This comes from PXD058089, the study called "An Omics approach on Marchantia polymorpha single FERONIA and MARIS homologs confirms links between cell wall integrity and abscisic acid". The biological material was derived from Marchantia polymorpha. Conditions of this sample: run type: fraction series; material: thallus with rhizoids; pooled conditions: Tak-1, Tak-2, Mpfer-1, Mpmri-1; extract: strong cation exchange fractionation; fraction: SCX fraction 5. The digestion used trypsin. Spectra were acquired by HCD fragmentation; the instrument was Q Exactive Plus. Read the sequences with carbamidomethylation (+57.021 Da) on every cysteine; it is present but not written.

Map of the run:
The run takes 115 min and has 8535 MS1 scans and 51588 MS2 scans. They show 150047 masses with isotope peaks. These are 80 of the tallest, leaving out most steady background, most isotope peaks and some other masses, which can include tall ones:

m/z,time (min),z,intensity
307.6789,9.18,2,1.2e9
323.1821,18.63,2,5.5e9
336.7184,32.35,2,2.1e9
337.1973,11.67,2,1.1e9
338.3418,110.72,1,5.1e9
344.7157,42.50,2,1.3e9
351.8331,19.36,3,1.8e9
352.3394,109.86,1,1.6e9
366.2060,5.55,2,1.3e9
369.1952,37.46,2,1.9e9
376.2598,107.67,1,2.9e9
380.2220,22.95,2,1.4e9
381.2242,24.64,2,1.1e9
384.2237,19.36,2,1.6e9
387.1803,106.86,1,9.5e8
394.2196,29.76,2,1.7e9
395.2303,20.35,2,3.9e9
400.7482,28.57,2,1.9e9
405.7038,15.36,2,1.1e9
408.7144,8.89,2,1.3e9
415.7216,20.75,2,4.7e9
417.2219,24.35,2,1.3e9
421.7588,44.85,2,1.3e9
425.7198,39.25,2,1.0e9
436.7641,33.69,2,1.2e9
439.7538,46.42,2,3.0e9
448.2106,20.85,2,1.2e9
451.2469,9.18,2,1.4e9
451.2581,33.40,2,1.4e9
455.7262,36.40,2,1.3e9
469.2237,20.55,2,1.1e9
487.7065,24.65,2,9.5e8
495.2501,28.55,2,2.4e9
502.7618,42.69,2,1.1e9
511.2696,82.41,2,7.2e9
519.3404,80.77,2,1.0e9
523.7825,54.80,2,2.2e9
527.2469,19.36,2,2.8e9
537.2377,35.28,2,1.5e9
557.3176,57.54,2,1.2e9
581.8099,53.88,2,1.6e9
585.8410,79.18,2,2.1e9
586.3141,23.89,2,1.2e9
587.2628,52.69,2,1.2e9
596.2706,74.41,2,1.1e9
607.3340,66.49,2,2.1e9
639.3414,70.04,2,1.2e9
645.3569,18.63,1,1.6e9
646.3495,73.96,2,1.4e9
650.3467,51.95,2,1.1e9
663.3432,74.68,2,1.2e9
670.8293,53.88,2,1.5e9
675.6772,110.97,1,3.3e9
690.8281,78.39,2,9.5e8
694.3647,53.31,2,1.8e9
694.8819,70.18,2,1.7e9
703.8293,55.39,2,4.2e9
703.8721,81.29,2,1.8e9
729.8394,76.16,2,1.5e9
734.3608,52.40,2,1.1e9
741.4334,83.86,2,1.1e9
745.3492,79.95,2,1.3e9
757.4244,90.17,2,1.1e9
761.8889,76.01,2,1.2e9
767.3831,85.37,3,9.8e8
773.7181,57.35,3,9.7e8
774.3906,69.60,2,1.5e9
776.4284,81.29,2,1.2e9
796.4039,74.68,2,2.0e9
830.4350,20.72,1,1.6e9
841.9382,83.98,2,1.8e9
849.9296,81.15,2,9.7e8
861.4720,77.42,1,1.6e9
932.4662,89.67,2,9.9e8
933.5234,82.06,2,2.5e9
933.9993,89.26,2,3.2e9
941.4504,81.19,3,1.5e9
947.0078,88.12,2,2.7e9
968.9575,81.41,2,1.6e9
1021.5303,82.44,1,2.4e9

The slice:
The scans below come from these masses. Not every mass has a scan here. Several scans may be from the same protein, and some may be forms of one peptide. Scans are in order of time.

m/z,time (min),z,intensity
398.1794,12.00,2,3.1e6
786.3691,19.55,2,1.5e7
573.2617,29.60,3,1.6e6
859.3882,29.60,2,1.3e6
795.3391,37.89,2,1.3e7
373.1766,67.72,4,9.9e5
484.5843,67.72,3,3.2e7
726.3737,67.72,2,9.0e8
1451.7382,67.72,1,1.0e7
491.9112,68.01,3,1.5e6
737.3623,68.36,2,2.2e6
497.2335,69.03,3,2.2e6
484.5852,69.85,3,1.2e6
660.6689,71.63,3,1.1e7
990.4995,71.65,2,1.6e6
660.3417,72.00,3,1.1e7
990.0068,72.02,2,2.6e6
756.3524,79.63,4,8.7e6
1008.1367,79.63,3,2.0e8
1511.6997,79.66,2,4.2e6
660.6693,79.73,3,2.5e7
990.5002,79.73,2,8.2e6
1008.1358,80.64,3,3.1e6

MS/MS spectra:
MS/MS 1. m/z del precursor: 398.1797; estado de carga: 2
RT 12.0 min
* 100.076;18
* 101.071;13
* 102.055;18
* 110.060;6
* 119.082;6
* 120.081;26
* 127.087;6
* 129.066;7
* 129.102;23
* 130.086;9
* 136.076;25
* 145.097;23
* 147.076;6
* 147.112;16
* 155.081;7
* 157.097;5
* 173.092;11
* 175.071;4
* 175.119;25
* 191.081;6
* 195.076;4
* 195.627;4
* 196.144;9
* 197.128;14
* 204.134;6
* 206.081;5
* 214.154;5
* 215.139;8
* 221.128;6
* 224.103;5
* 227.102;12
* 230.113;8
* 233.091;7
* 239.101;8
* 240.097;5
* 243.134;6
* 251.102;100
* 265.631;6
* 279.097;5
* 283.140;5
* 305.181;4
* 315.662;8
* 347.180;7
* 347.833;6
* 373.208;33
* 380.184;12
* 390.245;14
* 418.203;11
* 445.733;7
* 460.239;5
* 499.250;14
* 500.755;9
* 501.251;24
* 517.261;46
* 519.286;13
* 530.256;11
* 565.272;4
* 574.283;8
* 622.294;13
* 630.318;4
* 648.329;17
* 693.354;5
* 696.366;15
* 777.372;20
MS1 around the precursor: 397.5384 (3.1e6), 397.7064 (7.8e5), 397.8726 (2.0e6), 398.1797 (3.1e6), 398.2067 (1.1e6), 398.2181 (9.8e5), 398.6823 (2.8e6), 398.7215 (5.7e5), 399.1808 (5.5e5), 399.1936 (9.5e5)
Annotation: 147.112 [y1 +K] | 373.208 [y3 +PE] | 460.239 [y4 +S] | 517.261 [y5 +G] | 279.097 [b2 +DY] | 129.102 [y1-H2O] | 130.086 [y1-NH3] | 499.250 [y5-H2O] | 251.102 [a2] | 102.055 [immonium E] | 136.076 [immonium Y]
What it could be: {"DYGSPEK": "weak, 60%"}
Probable co-eluting peptide: ATQLEEESKR (3+), giving 173.092 [b2] | 175.119 [y1] | 390.245 [y3] | 519.286 [y4] | 648.329 [y5] | 777.372 [y6]

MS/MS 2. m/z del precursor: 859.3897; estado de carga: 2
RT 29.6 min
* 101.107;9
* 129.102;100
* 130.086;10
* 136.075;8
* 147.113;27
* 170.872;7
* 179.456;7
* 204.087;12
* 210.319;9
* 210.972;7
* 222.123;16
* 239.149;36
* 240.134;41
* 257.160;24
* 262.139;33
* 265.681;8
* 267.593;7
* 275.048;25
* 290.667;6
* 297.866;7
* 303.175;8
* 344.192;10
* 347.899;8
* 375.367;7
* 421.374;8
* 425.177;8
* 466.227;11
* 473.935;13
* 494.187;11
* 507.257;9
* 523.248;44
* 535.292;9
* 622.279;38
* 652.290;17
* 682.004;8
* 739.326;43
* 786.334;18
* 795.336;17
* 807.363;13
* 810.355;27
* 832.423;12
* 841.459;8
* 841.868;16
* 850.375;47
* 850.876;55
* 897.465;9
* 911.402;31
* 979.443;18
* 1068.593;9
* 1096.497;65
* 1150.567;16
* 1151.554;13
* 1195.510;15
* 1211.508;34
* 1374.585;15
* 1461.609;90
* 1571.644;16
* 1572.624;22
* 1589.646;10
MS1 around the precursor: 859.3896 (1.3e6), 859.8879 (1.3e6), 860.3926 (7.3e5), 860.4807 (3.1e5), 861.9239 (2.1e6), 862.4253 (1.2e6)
Annotation: 147.113 [y1 +K] | 262.139 [y2 +D] | 466.227 [y4 +GF] | 523.248 [y5 +G] | 652.290 [y6 +E] | 739.326 [y7 +S] | 810.355 [y8 +A] | 911.402 [y9 +T] | 1096.497 [y11 +GQ] | 1211.508 [y12 +D] | 1374.585 [y13 +Y] | 1461.609 [y14 +S] | 1589.646 [y15 +Q] | 795.336 [y15 2+] | 257.160 [b2 +KQ] | 344.192 [b3 +S] | 507.257 [b4 +Y] | 622.279 [b5 +D] | 807.363 [b7 +GQ] | 979.443 [b9 +TA] | 1195.510 [b11 +SE] | 1571.644 [b15] | 786.334 [b15 2+] | 129.102 [y1-H2O] | 130.086 [y1-NH3] | 1572.624 [y15-NH3] | 239.149 [b2-H2O] | 240.134 [b2-NH3] | 101.107 [a1] | 850.375 [precursor-H2O 2+] | 850.876 [precursor-NH3 2+] | 494.187 [internal QSYD] | 136.075 [immonium Y]
What it could be: {"KQSYDGQTASEGGFDK": "very strong, 99%"}

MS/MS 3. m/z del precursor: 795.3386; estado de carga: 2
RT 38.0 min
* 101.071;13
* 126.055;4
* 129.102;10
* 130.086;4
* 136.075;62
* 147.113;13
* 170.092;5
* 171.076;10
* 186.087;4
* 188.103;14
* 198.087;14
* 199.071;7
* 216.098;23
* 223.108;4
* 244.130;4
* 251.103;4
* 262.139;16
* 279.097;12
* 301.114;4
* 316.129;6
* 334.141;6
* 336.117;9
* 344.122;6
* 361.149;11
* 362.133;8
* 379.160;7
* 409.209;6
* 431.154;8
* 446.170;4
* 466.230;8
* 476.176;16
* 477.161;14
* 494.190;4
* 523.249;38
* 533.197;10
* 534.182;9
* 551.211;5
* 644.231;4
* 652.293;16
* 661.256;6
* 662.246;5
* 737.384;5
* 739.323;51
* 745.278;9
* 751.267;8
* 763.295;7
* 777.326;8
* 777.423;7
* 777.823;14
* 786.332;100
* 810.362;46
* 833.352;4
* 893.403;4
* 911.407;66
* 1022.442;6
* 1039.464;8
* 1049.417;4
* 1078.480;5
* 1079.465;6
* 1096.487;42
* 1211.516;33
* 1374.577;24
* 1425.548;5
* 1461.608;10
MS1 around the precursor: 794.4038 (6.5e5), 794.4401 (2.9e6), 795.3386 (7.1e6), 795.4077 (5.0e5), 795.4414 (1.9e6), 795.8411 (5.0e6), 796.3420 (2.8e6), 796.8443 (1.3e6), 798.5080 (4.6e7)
Compared with scan 2, the neutral mass is about 128.10 Da lighter. Recurring here: scan 2's y6, y7, y8, y9, y11, y12, y13 and y14. Moved by the same mass: scan 2's b3 to 216.098 (b2 here), b4 to 379.160 (b3 here), b5 to 494.190 (b4 here).
Annotation: 147.113 [y1 +K] | 262.139 [y2 +D] | 409.209 [y3 +F] | 466.230 [y4 +G] | 523.249 [y5 +G] | 652.293 [y6 +E] | 739.323 [y7 +S] | 810.362 [y8 +A] | 911.407 [y9 +T] | 1039.464 [y10 +Q] | 1096.487 [y11 +G] | 1211.516 [y12 +D] | 1374.577 [y13 +Y] | 1461.608 [y14 +S] | 216.098 [b2 +QS] | 379.160 [b3 +Y] | 494.190 [b4 +D] | 551.211 [b5 +G] | 129.102 [y1-H2O] | 130.086 [y1-NH3] | 244.130 [y2-H2O] | 893.403 [y9-H2O] | 1022.442 [y10-NH3] | 1078.480 [y11-H2O] | 1079.465 [y11-NH3] | 198.087 [b2-H2O] | 199.071 [b2-NH3] | 361.149 [b3-H2O] | 362.133 [b3-NH3] | 476.176 [b4-H2O] | 477.161 [b4-NH3] | 533.197 [b5-H2O] | 534.182 [b5-NH3] | 661.256 [b6-H2O] | 662.246 [b6-NH3] | 763.295 [b7-NH3] | 1049.417 [b10-H2O] | 1425.548 [b14-H2O] | 101.071 [a1] | 188.103 [a2] | 786.332 [precursor-H2O 2+] | 186.087 [internal GQ] | 223.108 [internal SY-CO] | 251.103 [internal SY] | 279.097 [internal YD] | 301.114 [internal DGQ] | 336.117 [internal YDG] | 136.075 [immonium Y]
What it could be: {"QSYDGQTASEGGFDK": "very strong, 99%"}

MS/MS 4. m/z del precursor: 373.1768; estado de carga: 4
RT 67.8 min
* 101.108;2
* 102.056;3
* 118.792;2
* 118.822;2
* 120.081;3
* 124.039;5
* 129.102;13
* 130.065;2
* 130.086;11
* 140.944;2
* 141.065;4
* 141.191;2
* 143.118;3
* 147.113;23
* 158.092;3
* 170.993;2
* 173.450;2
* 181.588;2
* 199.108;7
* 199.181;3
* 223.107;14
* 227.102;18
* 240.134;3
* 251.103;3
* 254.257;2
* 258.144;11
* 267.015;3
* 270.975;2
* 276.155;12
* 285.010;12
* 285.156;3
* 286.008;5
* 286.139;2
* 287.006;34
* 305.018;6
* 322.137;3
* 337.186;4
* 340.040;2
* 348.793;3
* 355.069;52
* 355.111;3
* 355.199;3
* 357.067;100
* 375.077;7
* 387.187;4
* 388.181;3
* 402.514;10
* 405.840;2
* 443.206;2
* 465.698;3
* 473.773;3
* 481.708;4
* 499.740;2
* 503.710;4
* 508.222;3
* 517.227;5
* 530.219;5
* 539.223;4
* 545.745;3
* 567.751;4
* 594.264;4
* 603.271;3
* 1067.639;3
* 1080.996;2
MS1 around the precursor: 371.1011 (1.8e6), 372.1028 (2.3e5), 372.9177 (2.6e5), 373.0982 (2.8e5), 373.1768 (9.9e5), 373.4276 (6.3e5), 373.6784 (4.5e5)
Annotation: 147.113 [y1 +K] | 276.155 [y2 +E] | 481.708 [y8 2+] | 517.227 [y9 2+ +A] | 567.751 [y10 2+ +T] | 603.271 [y11 2+ +A] | 285.156 [b3 +NAV] | 129.102 [y1-H2O] | 130.086 [y1-NH3] | 258.144 [y2-H2O] | 508.222 [y9-H2O 2+] | 594.264 [y11-H2O 2+] | 158.092 [a2] | 101.108 [immonium K] | 102.056 [immonium E] | 120.081 [immonium F]
What it could be: {"NAVATASIFTAEEK, carrying a calcium ion in place of two protons (+37.947 Da) at an undetermined site": "weak, 40%"}

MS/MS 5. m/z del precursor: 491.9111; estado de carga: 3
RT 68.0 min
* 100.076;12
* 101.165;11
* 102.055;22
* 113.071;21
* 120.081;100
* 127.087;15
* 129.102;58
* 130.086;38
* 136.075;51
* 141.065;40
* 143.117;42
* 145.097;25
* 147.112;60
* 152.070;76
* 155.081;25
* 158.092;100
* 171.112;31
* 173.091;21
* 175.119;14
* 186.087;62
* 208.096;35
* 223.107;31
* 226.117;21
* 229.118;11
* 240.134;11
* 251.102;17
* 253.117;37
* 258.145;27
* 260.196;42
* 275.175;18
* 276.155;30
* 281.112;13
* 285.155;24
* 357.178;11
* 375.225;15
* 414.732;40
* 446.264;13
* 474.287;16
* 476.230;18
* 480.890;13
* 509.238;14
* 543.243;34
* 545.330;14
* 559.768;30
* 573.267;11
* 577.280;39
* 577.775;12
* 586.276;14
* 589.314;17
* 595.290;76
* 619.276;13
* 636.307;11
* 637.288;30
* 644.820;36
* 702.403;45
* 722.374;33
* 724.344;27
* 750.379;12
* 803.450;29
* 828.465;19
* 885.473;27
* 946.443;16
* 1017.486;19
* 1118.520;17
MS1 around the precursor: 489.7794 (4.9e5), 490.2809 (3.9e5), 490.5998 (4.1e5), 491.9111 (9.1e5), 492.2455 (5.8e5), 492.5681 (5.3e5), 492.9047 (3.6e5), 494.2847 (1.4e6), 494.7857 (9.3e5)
Annotation: no assignments
What it could be: unknown

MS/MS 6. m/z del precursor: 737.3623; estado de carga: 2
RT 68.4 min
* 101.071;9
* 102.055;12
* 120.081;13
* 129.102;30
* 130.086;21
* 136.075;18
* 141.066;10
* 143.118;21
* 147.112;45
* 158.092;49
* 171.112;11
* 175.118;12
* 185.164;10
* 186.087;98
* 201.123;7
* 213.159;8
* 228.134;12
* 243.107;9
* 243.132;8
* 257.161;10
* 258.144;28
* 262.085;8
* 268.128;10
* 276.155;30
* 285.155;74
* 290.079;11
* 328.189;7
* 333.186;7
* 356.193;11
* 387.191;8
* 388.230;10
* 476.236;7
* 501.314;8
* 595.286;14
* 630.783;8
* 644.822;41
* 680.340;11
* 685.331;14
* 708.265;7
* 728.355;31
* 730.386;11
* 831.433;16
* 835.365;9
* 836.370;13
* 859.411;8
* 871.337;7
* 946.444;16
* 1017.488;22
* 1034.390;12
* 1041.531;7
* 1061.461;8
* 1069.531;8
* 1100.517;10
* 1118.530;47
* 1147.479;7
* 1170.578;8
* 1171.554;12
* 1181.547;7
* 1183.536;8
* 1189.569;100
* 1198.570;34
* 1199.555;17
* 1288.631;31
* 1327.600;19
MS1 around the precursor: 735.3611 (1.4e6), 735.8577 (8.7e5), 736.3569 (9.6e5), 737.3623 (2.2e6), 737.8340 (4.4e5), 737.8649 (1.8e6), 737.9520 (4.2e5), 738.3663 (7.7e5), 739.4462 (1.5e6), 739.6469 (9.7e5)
Annotation: no assignments
What it could be: no reliable match

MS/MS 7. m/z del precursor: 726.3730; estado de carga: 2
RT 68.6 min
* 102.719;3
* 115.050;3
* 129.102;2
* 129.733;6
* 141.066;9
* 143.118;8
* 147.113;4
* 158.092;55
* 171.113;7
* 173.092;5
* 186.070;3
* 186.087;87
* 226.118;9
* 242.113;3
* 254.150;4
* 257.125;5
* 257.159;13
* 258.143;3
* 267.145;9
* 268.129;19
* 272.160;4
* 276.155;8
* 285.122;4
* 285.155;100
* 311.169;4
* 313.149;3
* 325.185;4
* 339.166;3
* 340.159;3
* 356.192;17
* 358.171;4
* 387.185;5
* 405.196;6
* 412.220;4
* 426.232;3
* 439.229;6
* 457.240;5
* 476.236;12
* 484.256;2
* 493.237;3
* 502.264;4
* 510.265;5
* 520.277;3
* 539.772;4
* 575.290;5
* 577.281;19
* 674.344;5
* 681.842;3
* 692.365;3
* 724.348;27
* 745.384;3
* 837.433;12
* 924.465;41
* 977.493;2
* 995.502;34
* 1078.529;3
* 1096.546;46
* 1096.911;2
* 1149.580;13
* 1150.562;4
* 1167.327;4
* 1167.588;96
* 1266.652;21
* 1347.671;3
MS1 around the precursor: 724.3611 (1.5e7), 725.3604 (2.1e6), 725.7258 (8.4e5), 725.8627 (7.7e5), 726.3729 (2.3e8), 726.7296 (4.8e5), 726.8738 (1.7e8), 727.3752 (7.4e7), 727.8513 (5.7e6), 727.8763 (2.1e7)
Annotation: 147.113 [y1 +K] | 276.155 [y2 +E] | 405.196 [y3 +E] | 476.236 [y4 +A] | 577.281 [y5 +T] | 724.348 [y6 +F] | 837.433 [y7 +I] | 924.465 [y8 +S] | 995.502 [y9 +A] | 1096.546 [y10 +T] | 1167.588 [y11 +A] | 1266.652 [y12 +V] | 186.087 [b2 +NA] | 285.155 [b3 +V] | 356.192 [b4 +A] | 457.240 [b5 +T] | 129.102 [y1-H2O] | 258.143 [y2-H2O] | 387.185 [y3-H2O] | 977.493 [y9-H2O] | 1078.529 [y10-H2O] | 539.772 [y10-H2O 2+] | 1149.580 [y11-H2O] | 1150.562 [y11-NH3] | 575.290 [y11-H2O 2+] | 267.145 [b3-H2O] | 268.129 [b3-NH3] | 339.166 [b4-NH3] | 439.229 [b5-H2O] | 510.265 [b6-H2O] | 158.092 [a2] | 257.159 [a3] | 143.118 [internal AV-CO] | 171.113 [internal AV] | 173.092 [internal AT] | 254.150 [internal VAT-H2O] | 272.160 [internal VAT]
What it could be: {"NAVATASIFTAEEK": "very strong, 99%"}

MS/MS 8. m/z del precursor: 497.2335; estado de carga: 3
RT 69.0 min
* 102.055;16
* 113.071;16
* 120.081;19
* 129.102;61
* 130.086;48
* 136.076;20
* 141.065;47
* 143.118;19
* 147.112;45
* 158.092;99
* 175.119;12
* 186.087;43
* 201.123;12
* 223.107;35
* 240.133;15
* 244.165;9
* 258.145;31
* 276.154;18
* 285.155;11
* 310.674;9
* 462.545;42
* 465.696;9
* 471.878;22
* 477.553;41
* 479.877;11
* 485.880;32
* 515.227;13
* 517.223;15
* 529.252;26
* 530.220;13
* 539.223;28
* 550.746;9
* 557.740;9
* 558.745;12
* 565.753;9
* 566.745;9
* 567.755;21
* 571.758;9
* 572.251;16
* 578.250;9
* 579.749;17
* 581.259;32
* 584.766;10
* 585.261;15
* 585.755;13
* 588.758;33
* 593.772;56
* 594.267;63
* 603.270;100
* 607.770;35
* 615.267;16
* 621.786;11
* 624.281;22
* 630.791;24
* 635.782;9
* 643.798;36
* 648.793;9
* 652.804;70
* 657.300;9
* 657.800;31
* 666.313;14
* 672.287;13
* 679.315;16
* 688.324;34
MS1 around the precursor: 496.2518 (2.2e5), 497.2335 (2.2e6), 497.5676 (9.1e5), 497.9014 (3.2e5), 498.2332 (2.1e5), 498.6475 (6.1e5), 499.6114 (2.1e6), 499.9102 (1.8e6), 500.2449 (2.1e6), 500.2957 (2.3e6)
Compared with scan 7, the neutral mass is about 37.95 Da heavier. Recurring here: scan 7's b2, b3, y1 and y2.
Annotation: 147.112 [y1 +K] | 276.154 [y2 +E] | 517.223 [y9 2+] | 567.755 [y10 2+ +T] | 603.270 [y11 2+ +A] | 652.804 [y12 2+ +V] | 688.324 [y13 2+ +A] | 186.087 [b2 +NA] | 285.155 [b3 +V] | 129.102 [y1-H2O] | 130.086 [y1-NH3] | 258.145 [y2-H2O] | 558.745 [y10-H2O 2+] | 594.267 [y11-H2O 2+] | 643.798 [y12-H2O 2+] | 679.315 [y13-H2O 2+] | 158.092 [a2] | 201.123 [internal SI] | 102.055 [immonium E] | 120.081 [immonium F]
What it could be: {"NAVATASIFTAEEK with a calcium ion in place of two protons (+37.947 Da); the site is not settled": "strong, 90%"}

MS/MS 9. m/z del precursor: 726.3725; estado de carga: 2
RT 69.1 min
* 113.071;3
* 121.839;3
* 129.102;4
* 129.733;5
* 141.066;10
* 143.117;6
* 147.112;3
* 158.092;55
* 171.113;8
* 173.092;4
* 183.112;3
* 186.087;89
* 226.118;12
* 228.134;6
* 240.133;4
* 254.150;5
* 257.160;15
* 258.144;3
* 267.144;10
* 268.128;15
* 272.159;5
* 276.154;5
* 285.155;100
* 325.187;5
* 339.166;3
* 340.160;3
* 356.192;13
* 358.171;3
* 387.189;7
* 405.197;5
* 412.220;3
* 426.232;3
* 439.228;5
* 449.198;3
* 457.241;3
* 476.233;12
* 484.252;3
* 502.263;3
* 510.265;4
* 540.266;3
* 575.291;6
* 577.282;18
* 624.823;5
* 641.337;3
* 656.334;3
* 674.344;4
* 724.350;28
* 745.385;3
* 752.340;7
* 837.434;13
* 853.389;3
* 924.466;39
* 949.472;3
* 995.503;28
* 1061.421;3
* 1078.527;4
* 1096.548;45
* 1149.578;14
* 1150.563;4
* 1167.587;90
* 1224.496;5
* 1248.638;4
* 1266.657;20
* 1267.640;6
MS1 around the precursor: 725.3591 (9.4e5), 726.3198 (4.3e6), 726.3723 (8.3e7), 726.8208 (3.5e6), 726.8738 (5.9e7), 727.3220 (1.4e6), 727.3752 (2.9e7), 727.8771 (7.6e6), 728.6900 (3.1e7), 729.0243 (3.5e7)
The same precursor as scan 7. Shared peaks include that scan's y5, y6, y7, y8, y9, y10, y11 and y12.
Annotation: 147.112 [y1 +K] | 276.154 [y2 +E] | 405.197 [y3 +E] | 476.233 [y4 +A] | 577.282 [y5 +T] | 724.350 [y6 +F] | 837.434 [y7 +I] | 924.466 [y8 +S] | 995.503 [y9 +A] | 1096.548 [y10 +T] | 1167.587 [y11 +A] | 1266.657 [y12 +V] | 186.087 [b2 +NA] | 285.155 [b3 +V] | 356.192 [b4 +A] | 457.241 [b5 +T] | 129.102 [y1-H2O] | 258.144 [y2-H2O] | 387.189 [y3-H2O] | 540.266 [y10-NH3 2+] | 1149.578 [y11-H2O] | 1150.563 [y11-NH3] | 575.291 [y11-H2O 2+] | 1248.638 [y12-H2O] | 624.823 [y12-H2O 2+] | 267.144 [b3-H2O] | 268.128 [b3-NH3] | 339.166 [b4-NH3] | 439.228 [b5-H2O] | 510.265 [b6-H2O] | 158.092 [a2] | 257.160 [a3] | 143.117 [internal AV-CO] | 171.113 [internal AV] | 173.092 [internal AT] | 254.150 [internal VAT-H2O] | 272.159 [internal VAT]
What it could be: {"NAVATASIFTAEEK": "very strong, 99%"}

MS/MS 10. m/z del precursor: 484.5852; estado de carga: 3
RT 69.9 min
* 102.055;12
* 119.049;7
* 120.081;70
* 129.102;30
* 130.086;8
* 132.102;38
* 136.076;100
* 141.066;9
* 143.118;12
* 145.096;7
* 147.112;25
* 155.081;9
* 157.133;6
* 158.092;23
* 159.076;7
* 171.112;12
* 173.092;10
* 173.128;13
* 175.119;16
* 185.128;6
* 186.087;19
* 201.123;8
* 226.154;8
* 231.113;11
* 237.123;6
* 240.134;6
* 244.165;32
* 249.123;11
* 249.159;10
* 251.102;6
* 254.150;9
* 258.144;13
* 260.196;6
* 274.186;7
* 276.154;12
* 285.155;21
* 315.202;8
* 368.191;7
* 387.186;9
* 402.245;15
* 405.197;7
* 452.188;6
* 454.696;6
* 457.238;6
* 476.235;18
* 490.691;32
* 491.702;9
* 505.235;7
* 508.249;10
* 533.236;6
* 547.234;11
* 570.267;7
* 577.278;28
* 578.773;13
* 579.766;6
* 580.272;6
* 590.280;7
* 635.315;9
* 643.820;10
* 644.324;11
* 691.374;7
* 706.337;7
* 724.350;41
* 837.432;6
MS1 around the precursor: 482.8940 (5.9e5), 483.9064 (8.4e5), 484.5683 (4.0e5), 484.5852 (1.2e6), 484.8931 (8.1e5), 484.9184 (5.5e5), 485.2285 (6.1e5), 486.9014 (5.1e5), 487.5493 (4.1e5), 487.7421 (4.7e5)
The same neutral mass as scan 7, at another charge. Shared peaks include scan 7's b5, y1, y2, y3, y4, y5, y6 and y7.
Annotation: 147.112 [y1 +K] | 276.154 [y2 +E] | 405.197 [y3 +E] | 476.235 [y4 +A] | 577.278 [y5 +T] | 724.350 [y6 +F] | 837.432 [y7 +I] | 186.087 [b2 +NA] | 285.155 [b3 +V] | 457.238 [b5 +AT] | 129.102 [y1-H2O] | 130.086 [y1-NH3] | 258.144 [y2-H2O] | 387.186 [y3-H2O] | 706.337 [y6-H2O] | 158.092 [a2] | 102.055 [immonium E] | 120.081 [immonium F]
What it could be: {"NAVATASIFTAEEK": "very strong, 99%"}

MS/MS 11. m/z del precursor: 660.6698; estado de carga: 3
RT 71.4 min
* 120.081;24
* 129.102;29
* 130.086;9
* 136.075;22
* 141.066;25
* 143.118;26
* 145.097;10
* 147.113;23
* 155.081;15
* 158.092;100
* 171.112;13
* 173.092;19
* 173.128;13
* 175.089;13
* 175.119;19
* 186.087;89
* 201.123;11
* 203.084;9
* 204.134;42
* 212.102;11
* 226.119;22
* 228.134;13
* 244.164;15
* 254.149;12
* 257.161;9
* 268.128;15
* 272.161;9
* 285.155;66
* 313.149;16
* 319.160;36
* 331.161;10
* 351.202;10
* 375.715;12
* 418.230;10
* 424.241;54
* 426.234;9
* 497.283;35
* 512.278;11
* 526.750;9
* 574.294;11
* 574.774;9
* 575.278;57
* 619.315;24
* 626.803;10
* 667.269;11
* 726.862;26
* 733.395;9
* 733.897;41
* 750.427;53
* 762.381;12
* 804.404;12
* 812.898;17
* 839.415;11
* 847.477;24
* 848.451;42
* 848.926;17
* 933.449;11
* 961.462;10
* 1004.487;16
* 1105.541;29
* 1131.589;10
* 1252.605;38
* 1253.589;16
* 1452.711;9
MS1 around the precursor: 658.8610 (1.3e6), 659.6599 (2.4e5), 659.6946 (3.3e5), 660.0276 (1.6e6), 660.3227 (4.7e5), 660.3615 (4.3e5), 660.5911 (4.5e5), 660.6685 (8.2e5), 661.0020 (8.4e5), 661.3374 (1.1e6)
Compared with scan 10, the neutral mass is about 528.25 Da heavier. Recurring here: that scan's b2, b3 and y1. Moved by the same mass: scan 10's y2 to 804.404 (y7 here), y3 to 933.449 (y8 here), y4 to 1004.487 (y9 here), y5 to 1105.541 (y10 here), y6 to 1252.605 (y11 here).
Annotation: 147.113 [y1 +K] | 204.134 [y2 +G] | 319.160 [y3 +N(deam)] | 418.230 [y4 +V] | 804.404 [y7 +EKE] | 933.449 [y8 +E] | 1004.487 [y9 +A] | 1105.541 [y10 +T] | 1252.605 [y11 +F] | 626.803 [y11 2+] | 1452.711 [y13 +SI] | 726.862 [y13 2+] | 762.381 [y14 2+ +A] | 812.898 [y15 2+ +T] | 186.087 [b2 +NA] | 285.155 [b3 +V] | 129.102 [y1-H2O] | 130.086 [y1-NH3] | 839.415 [y16-H2O 2+] | 268.128 [b3-NH3] | 158.092 [a2] | 257.161 [a3] | 143.118 [internal AV-CO] | 145.097 [internal AT-CO] | 155.081 [internal AT-H2O] | 171.112 [internal AV] | 173.092 [internal AT] | 173.128 [internal SI-CO] | 201.123 [internal SI] | 254.149 [internal VAT-H2O] | 272.161 [internal VAT] | 331.161 [internal ATAS] | 120.081 [immonium F]
What it could be: {"NAVATASIFTAEEKEVN(deam)GK": "very strong, 99%"}

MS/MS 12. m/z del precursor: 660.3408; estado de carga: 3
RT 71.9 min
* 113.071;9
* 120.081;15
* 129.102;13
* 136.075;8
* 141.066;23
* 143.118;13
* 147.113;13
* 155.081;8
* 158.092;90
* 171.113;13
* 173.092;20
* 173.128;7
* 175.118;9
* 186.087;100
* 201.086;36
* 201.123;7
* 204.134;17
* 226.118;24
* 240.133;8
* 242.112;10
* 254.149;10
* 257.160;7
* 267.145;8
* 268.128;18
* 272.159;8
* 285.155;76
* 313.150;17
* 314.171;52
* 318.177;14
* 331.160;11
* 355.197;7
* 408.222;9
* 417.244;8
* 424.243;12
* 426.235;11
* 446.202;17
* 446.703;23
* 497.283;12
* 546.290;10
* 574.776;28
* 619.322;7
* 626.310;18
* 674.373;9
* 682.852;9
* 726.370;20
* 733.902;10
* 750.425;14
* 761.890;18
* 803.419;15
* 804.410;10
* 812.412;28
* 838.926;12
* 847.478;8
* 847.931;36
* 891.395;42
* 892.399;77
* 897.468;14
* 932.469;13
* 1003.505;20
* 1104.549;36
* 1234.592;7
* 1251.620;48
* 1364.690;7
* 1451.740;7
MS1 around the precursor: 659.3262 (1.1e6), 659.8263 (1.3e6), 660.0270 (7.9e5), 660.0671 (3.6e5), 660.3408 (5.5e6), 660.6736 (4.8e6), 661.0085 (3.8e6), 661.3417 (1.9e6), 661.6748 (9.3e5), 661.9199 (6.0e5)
Compared with scan 11, the neutral mass is about 0.99 Da lighter. The peaks in common include that scan's b2, b3, y1 and y2. Shifted by that mass: scan 11's y3 to 318.177, y4 to 417.244, y7 to 803.419, y8 to 932.469, y9 to 1003.505.
Annotation: 147.113 [y1 +K] | 204.134 [y2 +G] | 318.177 [y3 +N] | 417.244 [y4 +V] | 546.290 [y5 +E] | 803.419 [y7 +EK] | 932.469 [y8 +E] | 1003.505 [y9 +A] | 1104.549 [y10 +T] | 1251.620 [y11 +F] | 626.310 [y11 2+] | 1364.690 [y12 +I] | 682.852 [y12 2+] | 1451.740 [y13 +S] | 726.370 [y13 2+] | 761.890 [y14 2+ +A] | 812.412 [y15 2+ +T] | 847.931 [y16 2+ +A] | 897.468 [y17 2+ +V] | 186.087 [b2 +NA] | 285.155 [b3 +V] | 129.102 [y1-H2O] | 1234.592 [y11-NH3] | 838.926 [y16-H2O 2+] | 267.145 [b3-H2O] | 268.128 [b3-NH3] | 158.092 [a2] | 257.160 [a3] | 143.118 [internal AV-CO] | 155.081 [internal AT-H2O] | 171.113 [internal AV] | 173.092 [internal AT] | 173.128 [internal SI-CO] | 201.086 [internal AE] | 201.123 [internal SI] | 254.149 [internal VAT-H2O] | 272.159 [internal VAT] | 331.160 [internal ATAS] | 120.081 [immonium F]
What it could be: {"NAVATASIFTAEEKEVNGK": "very strong, 99%"}

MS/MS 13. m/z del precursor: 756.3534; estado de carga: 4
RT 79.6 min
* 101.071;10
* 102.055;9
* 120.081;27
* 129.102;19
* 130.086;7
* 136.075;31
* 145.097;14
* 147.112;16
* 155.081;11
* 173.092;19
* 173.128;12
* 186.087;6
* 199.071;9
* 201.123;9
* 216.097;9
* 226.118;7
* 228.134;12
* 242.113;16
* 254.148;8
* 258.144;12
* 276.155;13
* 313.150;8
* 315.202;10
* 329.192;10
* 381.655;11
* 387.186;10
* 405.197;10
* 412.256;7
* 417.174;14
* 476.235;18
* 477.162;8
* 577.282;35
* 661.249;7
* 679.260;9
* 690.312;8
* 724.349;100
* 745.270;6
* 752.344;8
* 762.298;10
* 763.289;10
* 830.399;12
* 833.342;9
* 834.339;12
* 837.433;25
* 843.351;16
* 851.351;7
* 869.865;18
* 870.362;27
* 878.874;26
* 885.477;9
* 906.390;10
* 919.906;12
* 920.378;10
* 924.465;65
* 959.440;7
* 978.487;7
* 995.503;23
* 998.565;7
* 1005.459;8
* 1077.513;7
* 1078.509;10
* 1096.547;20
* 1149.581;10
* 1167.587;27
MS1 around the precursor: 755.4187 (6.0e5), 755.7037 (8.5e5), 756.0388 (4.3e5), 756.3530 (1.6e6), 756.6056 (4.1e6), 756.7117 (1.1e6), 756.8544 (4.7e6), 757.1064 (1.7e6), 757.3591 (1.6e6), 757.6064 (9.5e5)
Against scan 10, the neutral mass is about 1570.65 Da heavier. The peaks in common include that scan's y1, y2, y3, y4, y5, y6 and y7.
Annotation: 147.112 [y1 +K] | 276.155 [y2 +E] | 405.197 [y3 +E] | 476.235 [y4 +A] | 577.282 [y5 +T] | 724.349 [y6 +F] | 837.433 [y7 +I] | 924.465 [y8 +S] | 995.503 [y9 +A] | 1096.547 [y10 +T] | 1167.587 [y11 +A] | 978.487 [y19 2+] | 216.097 [b2 +QS] | 679.260 [b6] | 851.351 [b8 +TA] | 843.351 [b16 2+] | 878.874 [b17 2+ +A] | 129.102 [y1-H2O] | 130.086 [y1-NH3] | 258.144 [y2-H2O] | 387.186 [y3-H2O] | 1149.581 [y11-H2O] | 1077.513 [y21-H2O 2+] | 199.071 [b2-NH3] | 477.162 [b4-NH3] | 762.298 [b7-H2O] | 763.289 [b7-NH3] | 833.342 [b8-H2O] | 920.378 [b9-H2O] | 869.865 [b17-H2O 2+] | 870.362 [b17-NH3 2+] | 101.071 [a1] | 145.097 [internal TA-CO] | 155.081 [internal TA-H2O] | 173.092 [internal TA] | 173.128 [internal SI-CO] | 186.087 [internal GQ] | 201.123 [internal SI] | 102.055 [immonium E] | 120.081 [immonium F] | 136.075 [immonium Y]
What it could be: {"QSYDGQTASEGGFDKNAVATASIFTAEEK": "very strong, 99%"}

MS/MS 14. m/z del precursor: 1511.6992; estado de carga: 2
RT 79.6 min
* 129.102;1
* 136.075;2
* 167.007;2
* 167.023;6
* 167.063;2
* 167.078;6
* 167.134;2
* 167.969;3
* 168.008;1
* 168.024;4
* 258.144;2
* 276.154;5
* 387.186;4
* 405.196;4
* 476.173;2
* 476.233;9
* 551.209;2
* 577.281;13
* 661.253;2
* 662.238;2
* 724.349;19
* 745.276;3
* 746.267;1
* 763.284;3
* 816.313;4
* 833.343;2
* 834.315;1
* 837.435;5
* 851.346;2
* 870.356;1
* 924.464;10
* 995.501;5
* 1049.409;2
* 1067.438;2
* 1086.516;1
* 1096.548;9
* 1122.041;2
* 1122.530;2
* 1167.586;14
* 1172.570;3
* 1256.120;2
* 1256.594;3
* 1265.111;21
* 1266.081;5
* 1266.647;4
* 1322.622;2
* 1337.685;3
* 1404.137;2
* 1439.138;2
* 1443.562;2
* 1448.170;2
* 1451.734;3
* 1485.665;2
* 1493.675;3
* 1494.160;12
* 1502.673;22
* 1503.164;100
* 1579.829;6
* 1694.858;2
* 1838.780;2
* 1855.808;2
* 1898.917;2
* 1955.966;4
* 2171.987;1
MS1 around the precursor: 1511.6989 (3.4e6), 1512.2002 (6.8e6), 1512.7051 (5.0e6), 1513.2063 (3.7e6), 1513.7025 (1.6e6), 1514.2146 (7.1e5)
Same neutral mass as scan 13, at another charge and at about the same time. Recurring here: that scan's y4, y5, y6, y7, y8, y9, y10 and y11.
Annotation: 276.154 [y2 +EK] | 405.196 [y3 +E] | 476.233 [y4 +A] | 577.281 [y5 +T] | 724.349 [y6 +F] | 837.435 [y7 +I] | 924.464 [y8 +S] | 995.501 [y9 +A] | 1096.548 [y10 +T] | 1167.586 [y11 +A] | 1266.647 [y12 +V] | 1337.685 [y13 +A] | 1451.734 [y14 +N] | 1579.829 [y15 +K] | 1694.858 [y16 +D] | 1955.966 [y19 +GGF] | 1086.516 [y21 2+ +SE] | 1122.041 [y22 2+ +A] | 1172.570 [y23 2+ +T] | 1265.111 [y25 2+ +GQ] | 1322.622 [y26 2+ +D] | 1404.137 [y27 2+ +Y] | 551.209 [b5] | 851.346 [b8 +QTA] | 1443.562 [b14] | 1855.808 [b18] | 129.102 [y1-H2O] | 258.144 [y2-H2O] | 387.186 [y3-H2O] | 1256.594 [y25-NH3 2+] | 1439.138 [y28-NH3 2+] | 476.173 [b4-H2O] | 661.253 [b6-H2O] | 662.238 [b6-NH3] | 763.284 [b7-NH3] | 833.343 [b8-H2O] | 834.315 [b8-NH3] | 1049.409 [b10-H2O] | 870.356 [b17-NH3 2+] | 1838.780 [b18-NH3] | 1502.673 [precursor-H2O 2+] | 136.075 [immonium Y]
What it could be: {"QSYDGQTASEGGFDKNAVATASIFTAEEK": "very strong, 99%"}

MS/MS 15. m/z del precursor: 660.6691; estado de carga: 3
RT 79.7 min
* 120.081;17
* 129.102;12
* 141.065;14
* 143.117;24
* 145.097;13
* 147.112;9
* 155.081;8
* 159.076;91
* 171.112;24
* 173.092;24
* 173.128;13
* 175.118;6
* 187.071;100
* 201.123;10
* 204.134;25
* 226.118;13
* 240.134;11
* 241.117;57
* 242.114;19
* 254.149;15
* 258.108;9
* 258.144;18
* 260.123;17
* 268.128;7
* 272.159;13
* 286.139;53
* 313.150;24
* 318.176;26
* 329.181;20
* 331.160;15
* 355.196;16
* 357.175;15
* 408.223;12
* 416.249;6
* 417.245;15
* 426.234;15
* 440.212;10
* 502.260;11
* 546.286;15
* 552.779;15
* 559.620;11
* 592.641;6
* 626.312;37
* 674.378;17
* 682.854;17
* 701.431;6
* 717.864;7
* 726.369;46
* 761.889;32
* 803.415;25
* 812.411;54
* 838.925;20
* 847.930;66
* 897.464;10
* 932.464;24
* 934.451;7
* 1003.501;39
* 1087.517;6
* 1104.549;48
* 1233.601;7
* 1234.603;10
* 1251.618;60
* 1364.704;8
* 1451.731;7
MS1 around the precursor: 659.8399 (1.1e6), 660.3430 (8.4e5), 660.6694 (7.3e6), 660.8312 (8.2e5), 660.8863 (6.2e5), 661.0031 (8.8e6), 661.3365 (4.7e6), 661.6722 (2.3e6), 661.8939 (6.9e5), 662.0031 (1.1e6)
Compared with scan 12, the neutral mass is about 0.98 Da heavier. Recurring here: that scan's y12, y12 2+, y13, y13 2+, y14 2+, y15 2+, y16 2+ and y17 2+. Moved by the same mass: scan 12's b2 to 187.071, b3 to 286.139.
Annotation: 147.112 [y1 +K] | 204.134 [y2 +G] | 318.176 [y3 +N] | 417.245 [y4 +V] | 546.286 [y5 +E] | 674.378 [y6 +K] | 803.415 [y7 +E] | 932.464 [y8 +E] | 1003.501 [y9 +A] | 1104.549 [y10 +T] | 552.779 [y10 2+] | 1251.618 [y11 +F] | 626.312 [y11 2+] | 1364.704 [y12 +I] | 682.854 [y12 2+] | 1451.731 [y13 +S] | 726.369 [y13 2+] | 761.889 [y14 2+ +A] | 812.411 [y15 2+ +T] | 847.930 [y16 2+ +A] | 897.464 [y17 2+ +V] | 187.071 [b2 +N(deam)A] | 286.139 [b3 +V] | 357.175 [b4 +A] | 129.102 [y1-H2O] | 329.181 [y6-NH3 2+] | 1087.517 [y10-NH3] | 1233.601 [y11-H2O] | 838.925 [y16-H2O 2+] | 268.128 [b3-H2O] | 440.212 [b5-H2O] | 159.076 [a2] | 258.144 [a3] | 143.117 [internal AV-CO] | 145.097 [internal AT-CO] | 155.081 [internal AT-H2O] | 171.112 [internal AV] | 173.092 [internal AT] | 173.128 [internal SI-CO] | 201.123 [internal SI] | 242.114 [internal TAS-H2O] | 254.149 [internal VAT-H2O] | 260.123 [internal TAS] | 272.159 [internal VAT] | 331.160 [internal ATAS] | 120.081 [immonium F] | 1234.603 [y11-H2O M+1]
What it could be: {"N(deam)AVATASIFTAEEKEVNGK": "strong, 95%"}

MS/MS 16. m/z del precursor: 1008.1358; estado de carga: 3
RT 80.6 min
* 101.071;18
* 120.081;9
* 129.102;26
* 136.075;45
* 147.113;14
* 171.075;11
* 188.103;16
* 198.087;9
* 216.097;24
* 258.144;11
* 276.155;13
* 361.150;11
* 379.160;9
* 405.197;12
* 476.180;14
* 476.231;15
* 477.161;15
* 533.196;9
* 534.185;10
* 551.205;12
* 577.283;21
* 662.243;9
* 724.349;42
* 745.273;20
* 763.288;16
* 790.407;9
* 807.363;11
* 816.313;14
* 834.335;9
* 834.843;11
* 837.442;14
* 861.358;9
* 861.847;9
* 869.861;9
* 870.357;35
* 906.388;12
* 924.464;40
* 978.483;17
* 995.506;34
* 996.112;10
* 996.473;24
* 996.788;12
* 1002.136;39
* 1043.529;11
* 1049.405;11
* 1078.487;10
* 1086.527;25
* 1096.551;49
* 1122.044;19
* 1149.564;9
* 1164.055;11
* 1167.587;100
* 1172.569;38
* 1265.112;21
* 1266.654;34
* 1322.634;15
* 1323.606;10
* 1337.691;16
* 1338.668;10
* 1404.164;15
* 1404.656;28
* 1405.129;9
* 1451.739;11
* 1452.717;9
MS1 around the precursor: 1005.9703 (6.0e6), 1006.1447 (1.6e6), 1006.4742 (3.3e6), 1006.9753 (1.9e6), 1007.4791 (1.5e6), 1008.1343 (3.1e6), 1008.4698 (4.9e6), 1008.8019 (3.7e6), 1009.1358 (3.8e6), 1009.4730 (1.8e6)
Same neutral mass as scan 13, at another charge. Recurring here: scan 13's y5, y6, y7, y8, y9, y10, y11 and y19 2+.
Annotation: 147.113 [y1 +K] | 276.155 [y2 +E] | 405.197 [y3 +E] | 476.231 [y4 +A] | 577.283 [y5 +T] | 724.349 [y6 +F] | 837.442 [y7 +I] | 924.464 [y8 +S] | 995.506 [y9 +A] | 1096.551 [y10 +T] | 1167.587 [y11 +A] | 1266.654 [y12 +V] | 1337.691 [y13 +A] | 1451.739 [y14 +N] | 978.483 [y19 2+] | 1086.527 [y21 2+ +SE] | 1122.044 [y22 2+ +A] | 1172.569 [y23 2+ +T] | 1265.112 [y25 2+ +GQ] | 1322.634 [y26 2+ +D] | 1404.164 [y27 2+ +Y] | 216.097 [b2 +QS] | 379.160 [b3 +Y] | 551.205 [b5 +DG] | 129.102 [y1-H2O] | 258.144 [y2-H2O] | 1149.564 [y11-H2O] | 1164.055 [y23-NH3 2+] | 198.087 [b2-H2O] | 361.150 [b3-H2O] | 476.180 [b4-H2O] | 477.161 [b4-NH3] | 533.196 [b5-H2O] | 534.185 [b5-NH3] | 662.243 [b6-NH3] | 763.288 [b7-NH3] | 834.335 [b8-NH3] | 1049.405 [b10-H2O] | 834.843 [b16-NH3 2+] | 869.861 [b17-H2O 2+] | 870.357 [b17-NH3 2+] | 101.071 [a1] | 188.103 [a2] | 1002.136 [precursor-H2O 3+] | 120.081 [immonium F] | 136.075 [immonium Y] | 1404.656 [y27 2+ M+1]
What it could be: {"QSYDGQTASEGGFDKNAVATASIFTAEEK": "very strong, 99%"}

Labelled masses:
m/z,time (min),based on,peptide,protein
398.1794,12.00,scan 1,DYGSPEK (uncertain),"23 kDa subunit of oxygen evolving system of photosystem II (A0A176W9F6), if the peptide is right"
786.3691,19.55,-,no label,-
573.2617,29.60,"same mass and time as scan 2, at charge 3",KQSYDGQTASEGGFDK,23 kDa subunit of oxygen evolving system of photosystem II (A0A176W9F6)
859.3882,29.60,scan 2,KQSYDGQTASEGGFDK,23 kDa subunit of oxygen evolving system of photosystem II (A0A176W9F6)
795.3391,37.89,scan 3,QSYDGQTASEGGFDK,23 kDa subunit of oxygen evolving system of photosystem II (A0A176W9F6)
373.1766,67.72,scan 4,"NAVATASIFTAEEK and a calcium ion in place of two protons (+37.947 Da), position not fixed by the fragments (only a guess)","23 kDa subunit of oxygen evolving system of photosystem II (A0A176W9F6), if the peptide is right"
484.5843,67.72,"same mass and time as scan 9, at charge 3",NAVATASIFTAEEK,23 kDa subunit of oxygen evolving system of photosystem II (A0A176W9F6)
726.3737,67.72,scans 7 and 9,NAVATASIFTAEEK,23 kDa subunit of oxygen evolving system of photosystem II (A0A176W9F6)
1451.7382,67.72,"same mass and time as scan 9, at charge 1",NAVATASIFTAEEK,23 kDa subunit of oxygen evolving system of photosystem II (A0A176W9F6)
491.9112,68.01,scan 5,no label,-
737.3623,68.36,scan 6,no label,-
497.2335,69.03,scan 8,"NAVATASIFTAEEK plus a calcium ion in place of two protons (+37.947 Da), site not determined",23 kDa subunit of oxygen evolving system of photosystem II (A0A176W9F6)
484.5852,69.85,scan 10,NAVATASIFTAEEK,23 kDa subunit of oxygen evolving system of photosystem II (A0A176W9F6)
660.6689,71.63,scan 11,NAVATASIFTAEEKEVN(deam)GK,23 kDa subunit of oxygen evolving system of photosystem II (A0A176W9F6)
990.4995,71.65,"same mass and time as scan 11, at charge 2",NAVATASIFTAEEKEVN(deam)GK,23 kDa subunit of oxygen evolving system of photosystem II (A0A176W9F6)
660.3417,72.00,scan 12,NAVATASIFTAEEKEVNGK,23 kDa subunit of oxygen evolving system of photosystem II (A0A176W9F6)
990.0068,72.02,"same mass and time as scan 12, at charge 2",NAVATASIFTAEEKEVNGK,23 kDa subunit of oxygen evolving system of photosystem II (A0A176W9F6)
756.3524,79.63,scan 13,QSYDGQTASEGGFDKNAVATASIFTAEEK,23 kDa subunit of oxygen evolving system of photosystem II (A0A176W9F6)
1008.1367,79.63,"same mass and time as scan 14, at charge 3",QSYDGQTASEGGFDKNAVATASIFTAEEK,23 kDa subunit of oxygen evolving system of photosystem II (A0A176W9F6)
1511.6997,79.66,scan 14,QSYDGQTASEGGFDKNAVATASIFTAEEK,23 kDa subunit of oxygen evolving system of photosystem II (A0A176W9F6)
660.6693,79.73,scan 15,N(deam)AVATASIFTAEEKEVNGK,23 kDa subunit of oxygen evolving system of photosystem II (A0A176W9F6)
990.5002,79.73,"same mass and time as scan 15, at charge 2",N(deam)AVATASIFTAEEKEVNGK,23 kDa subunit of oxygen evolving system of photosystem II (A0A176W9F6)
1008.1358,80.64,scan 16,QSYDGQTASEGGFDKNAVATASIFTAEEK,23 kDa subunit of oxygen evolving system of photosystem II (A0A176W9F6)

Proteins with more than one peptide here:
- Scans 2, 3, 7, 8, 9, 10, 11, 12, 13, 14, 15 and 16: 5 peptides of 23 kDa subunit of oxygen evolving system of photosystem II (AXG93_509s1060, A0A176W9F6). These scans cover residues 311-345 of its 407 residues. Scans 1 and 4 may belong here too.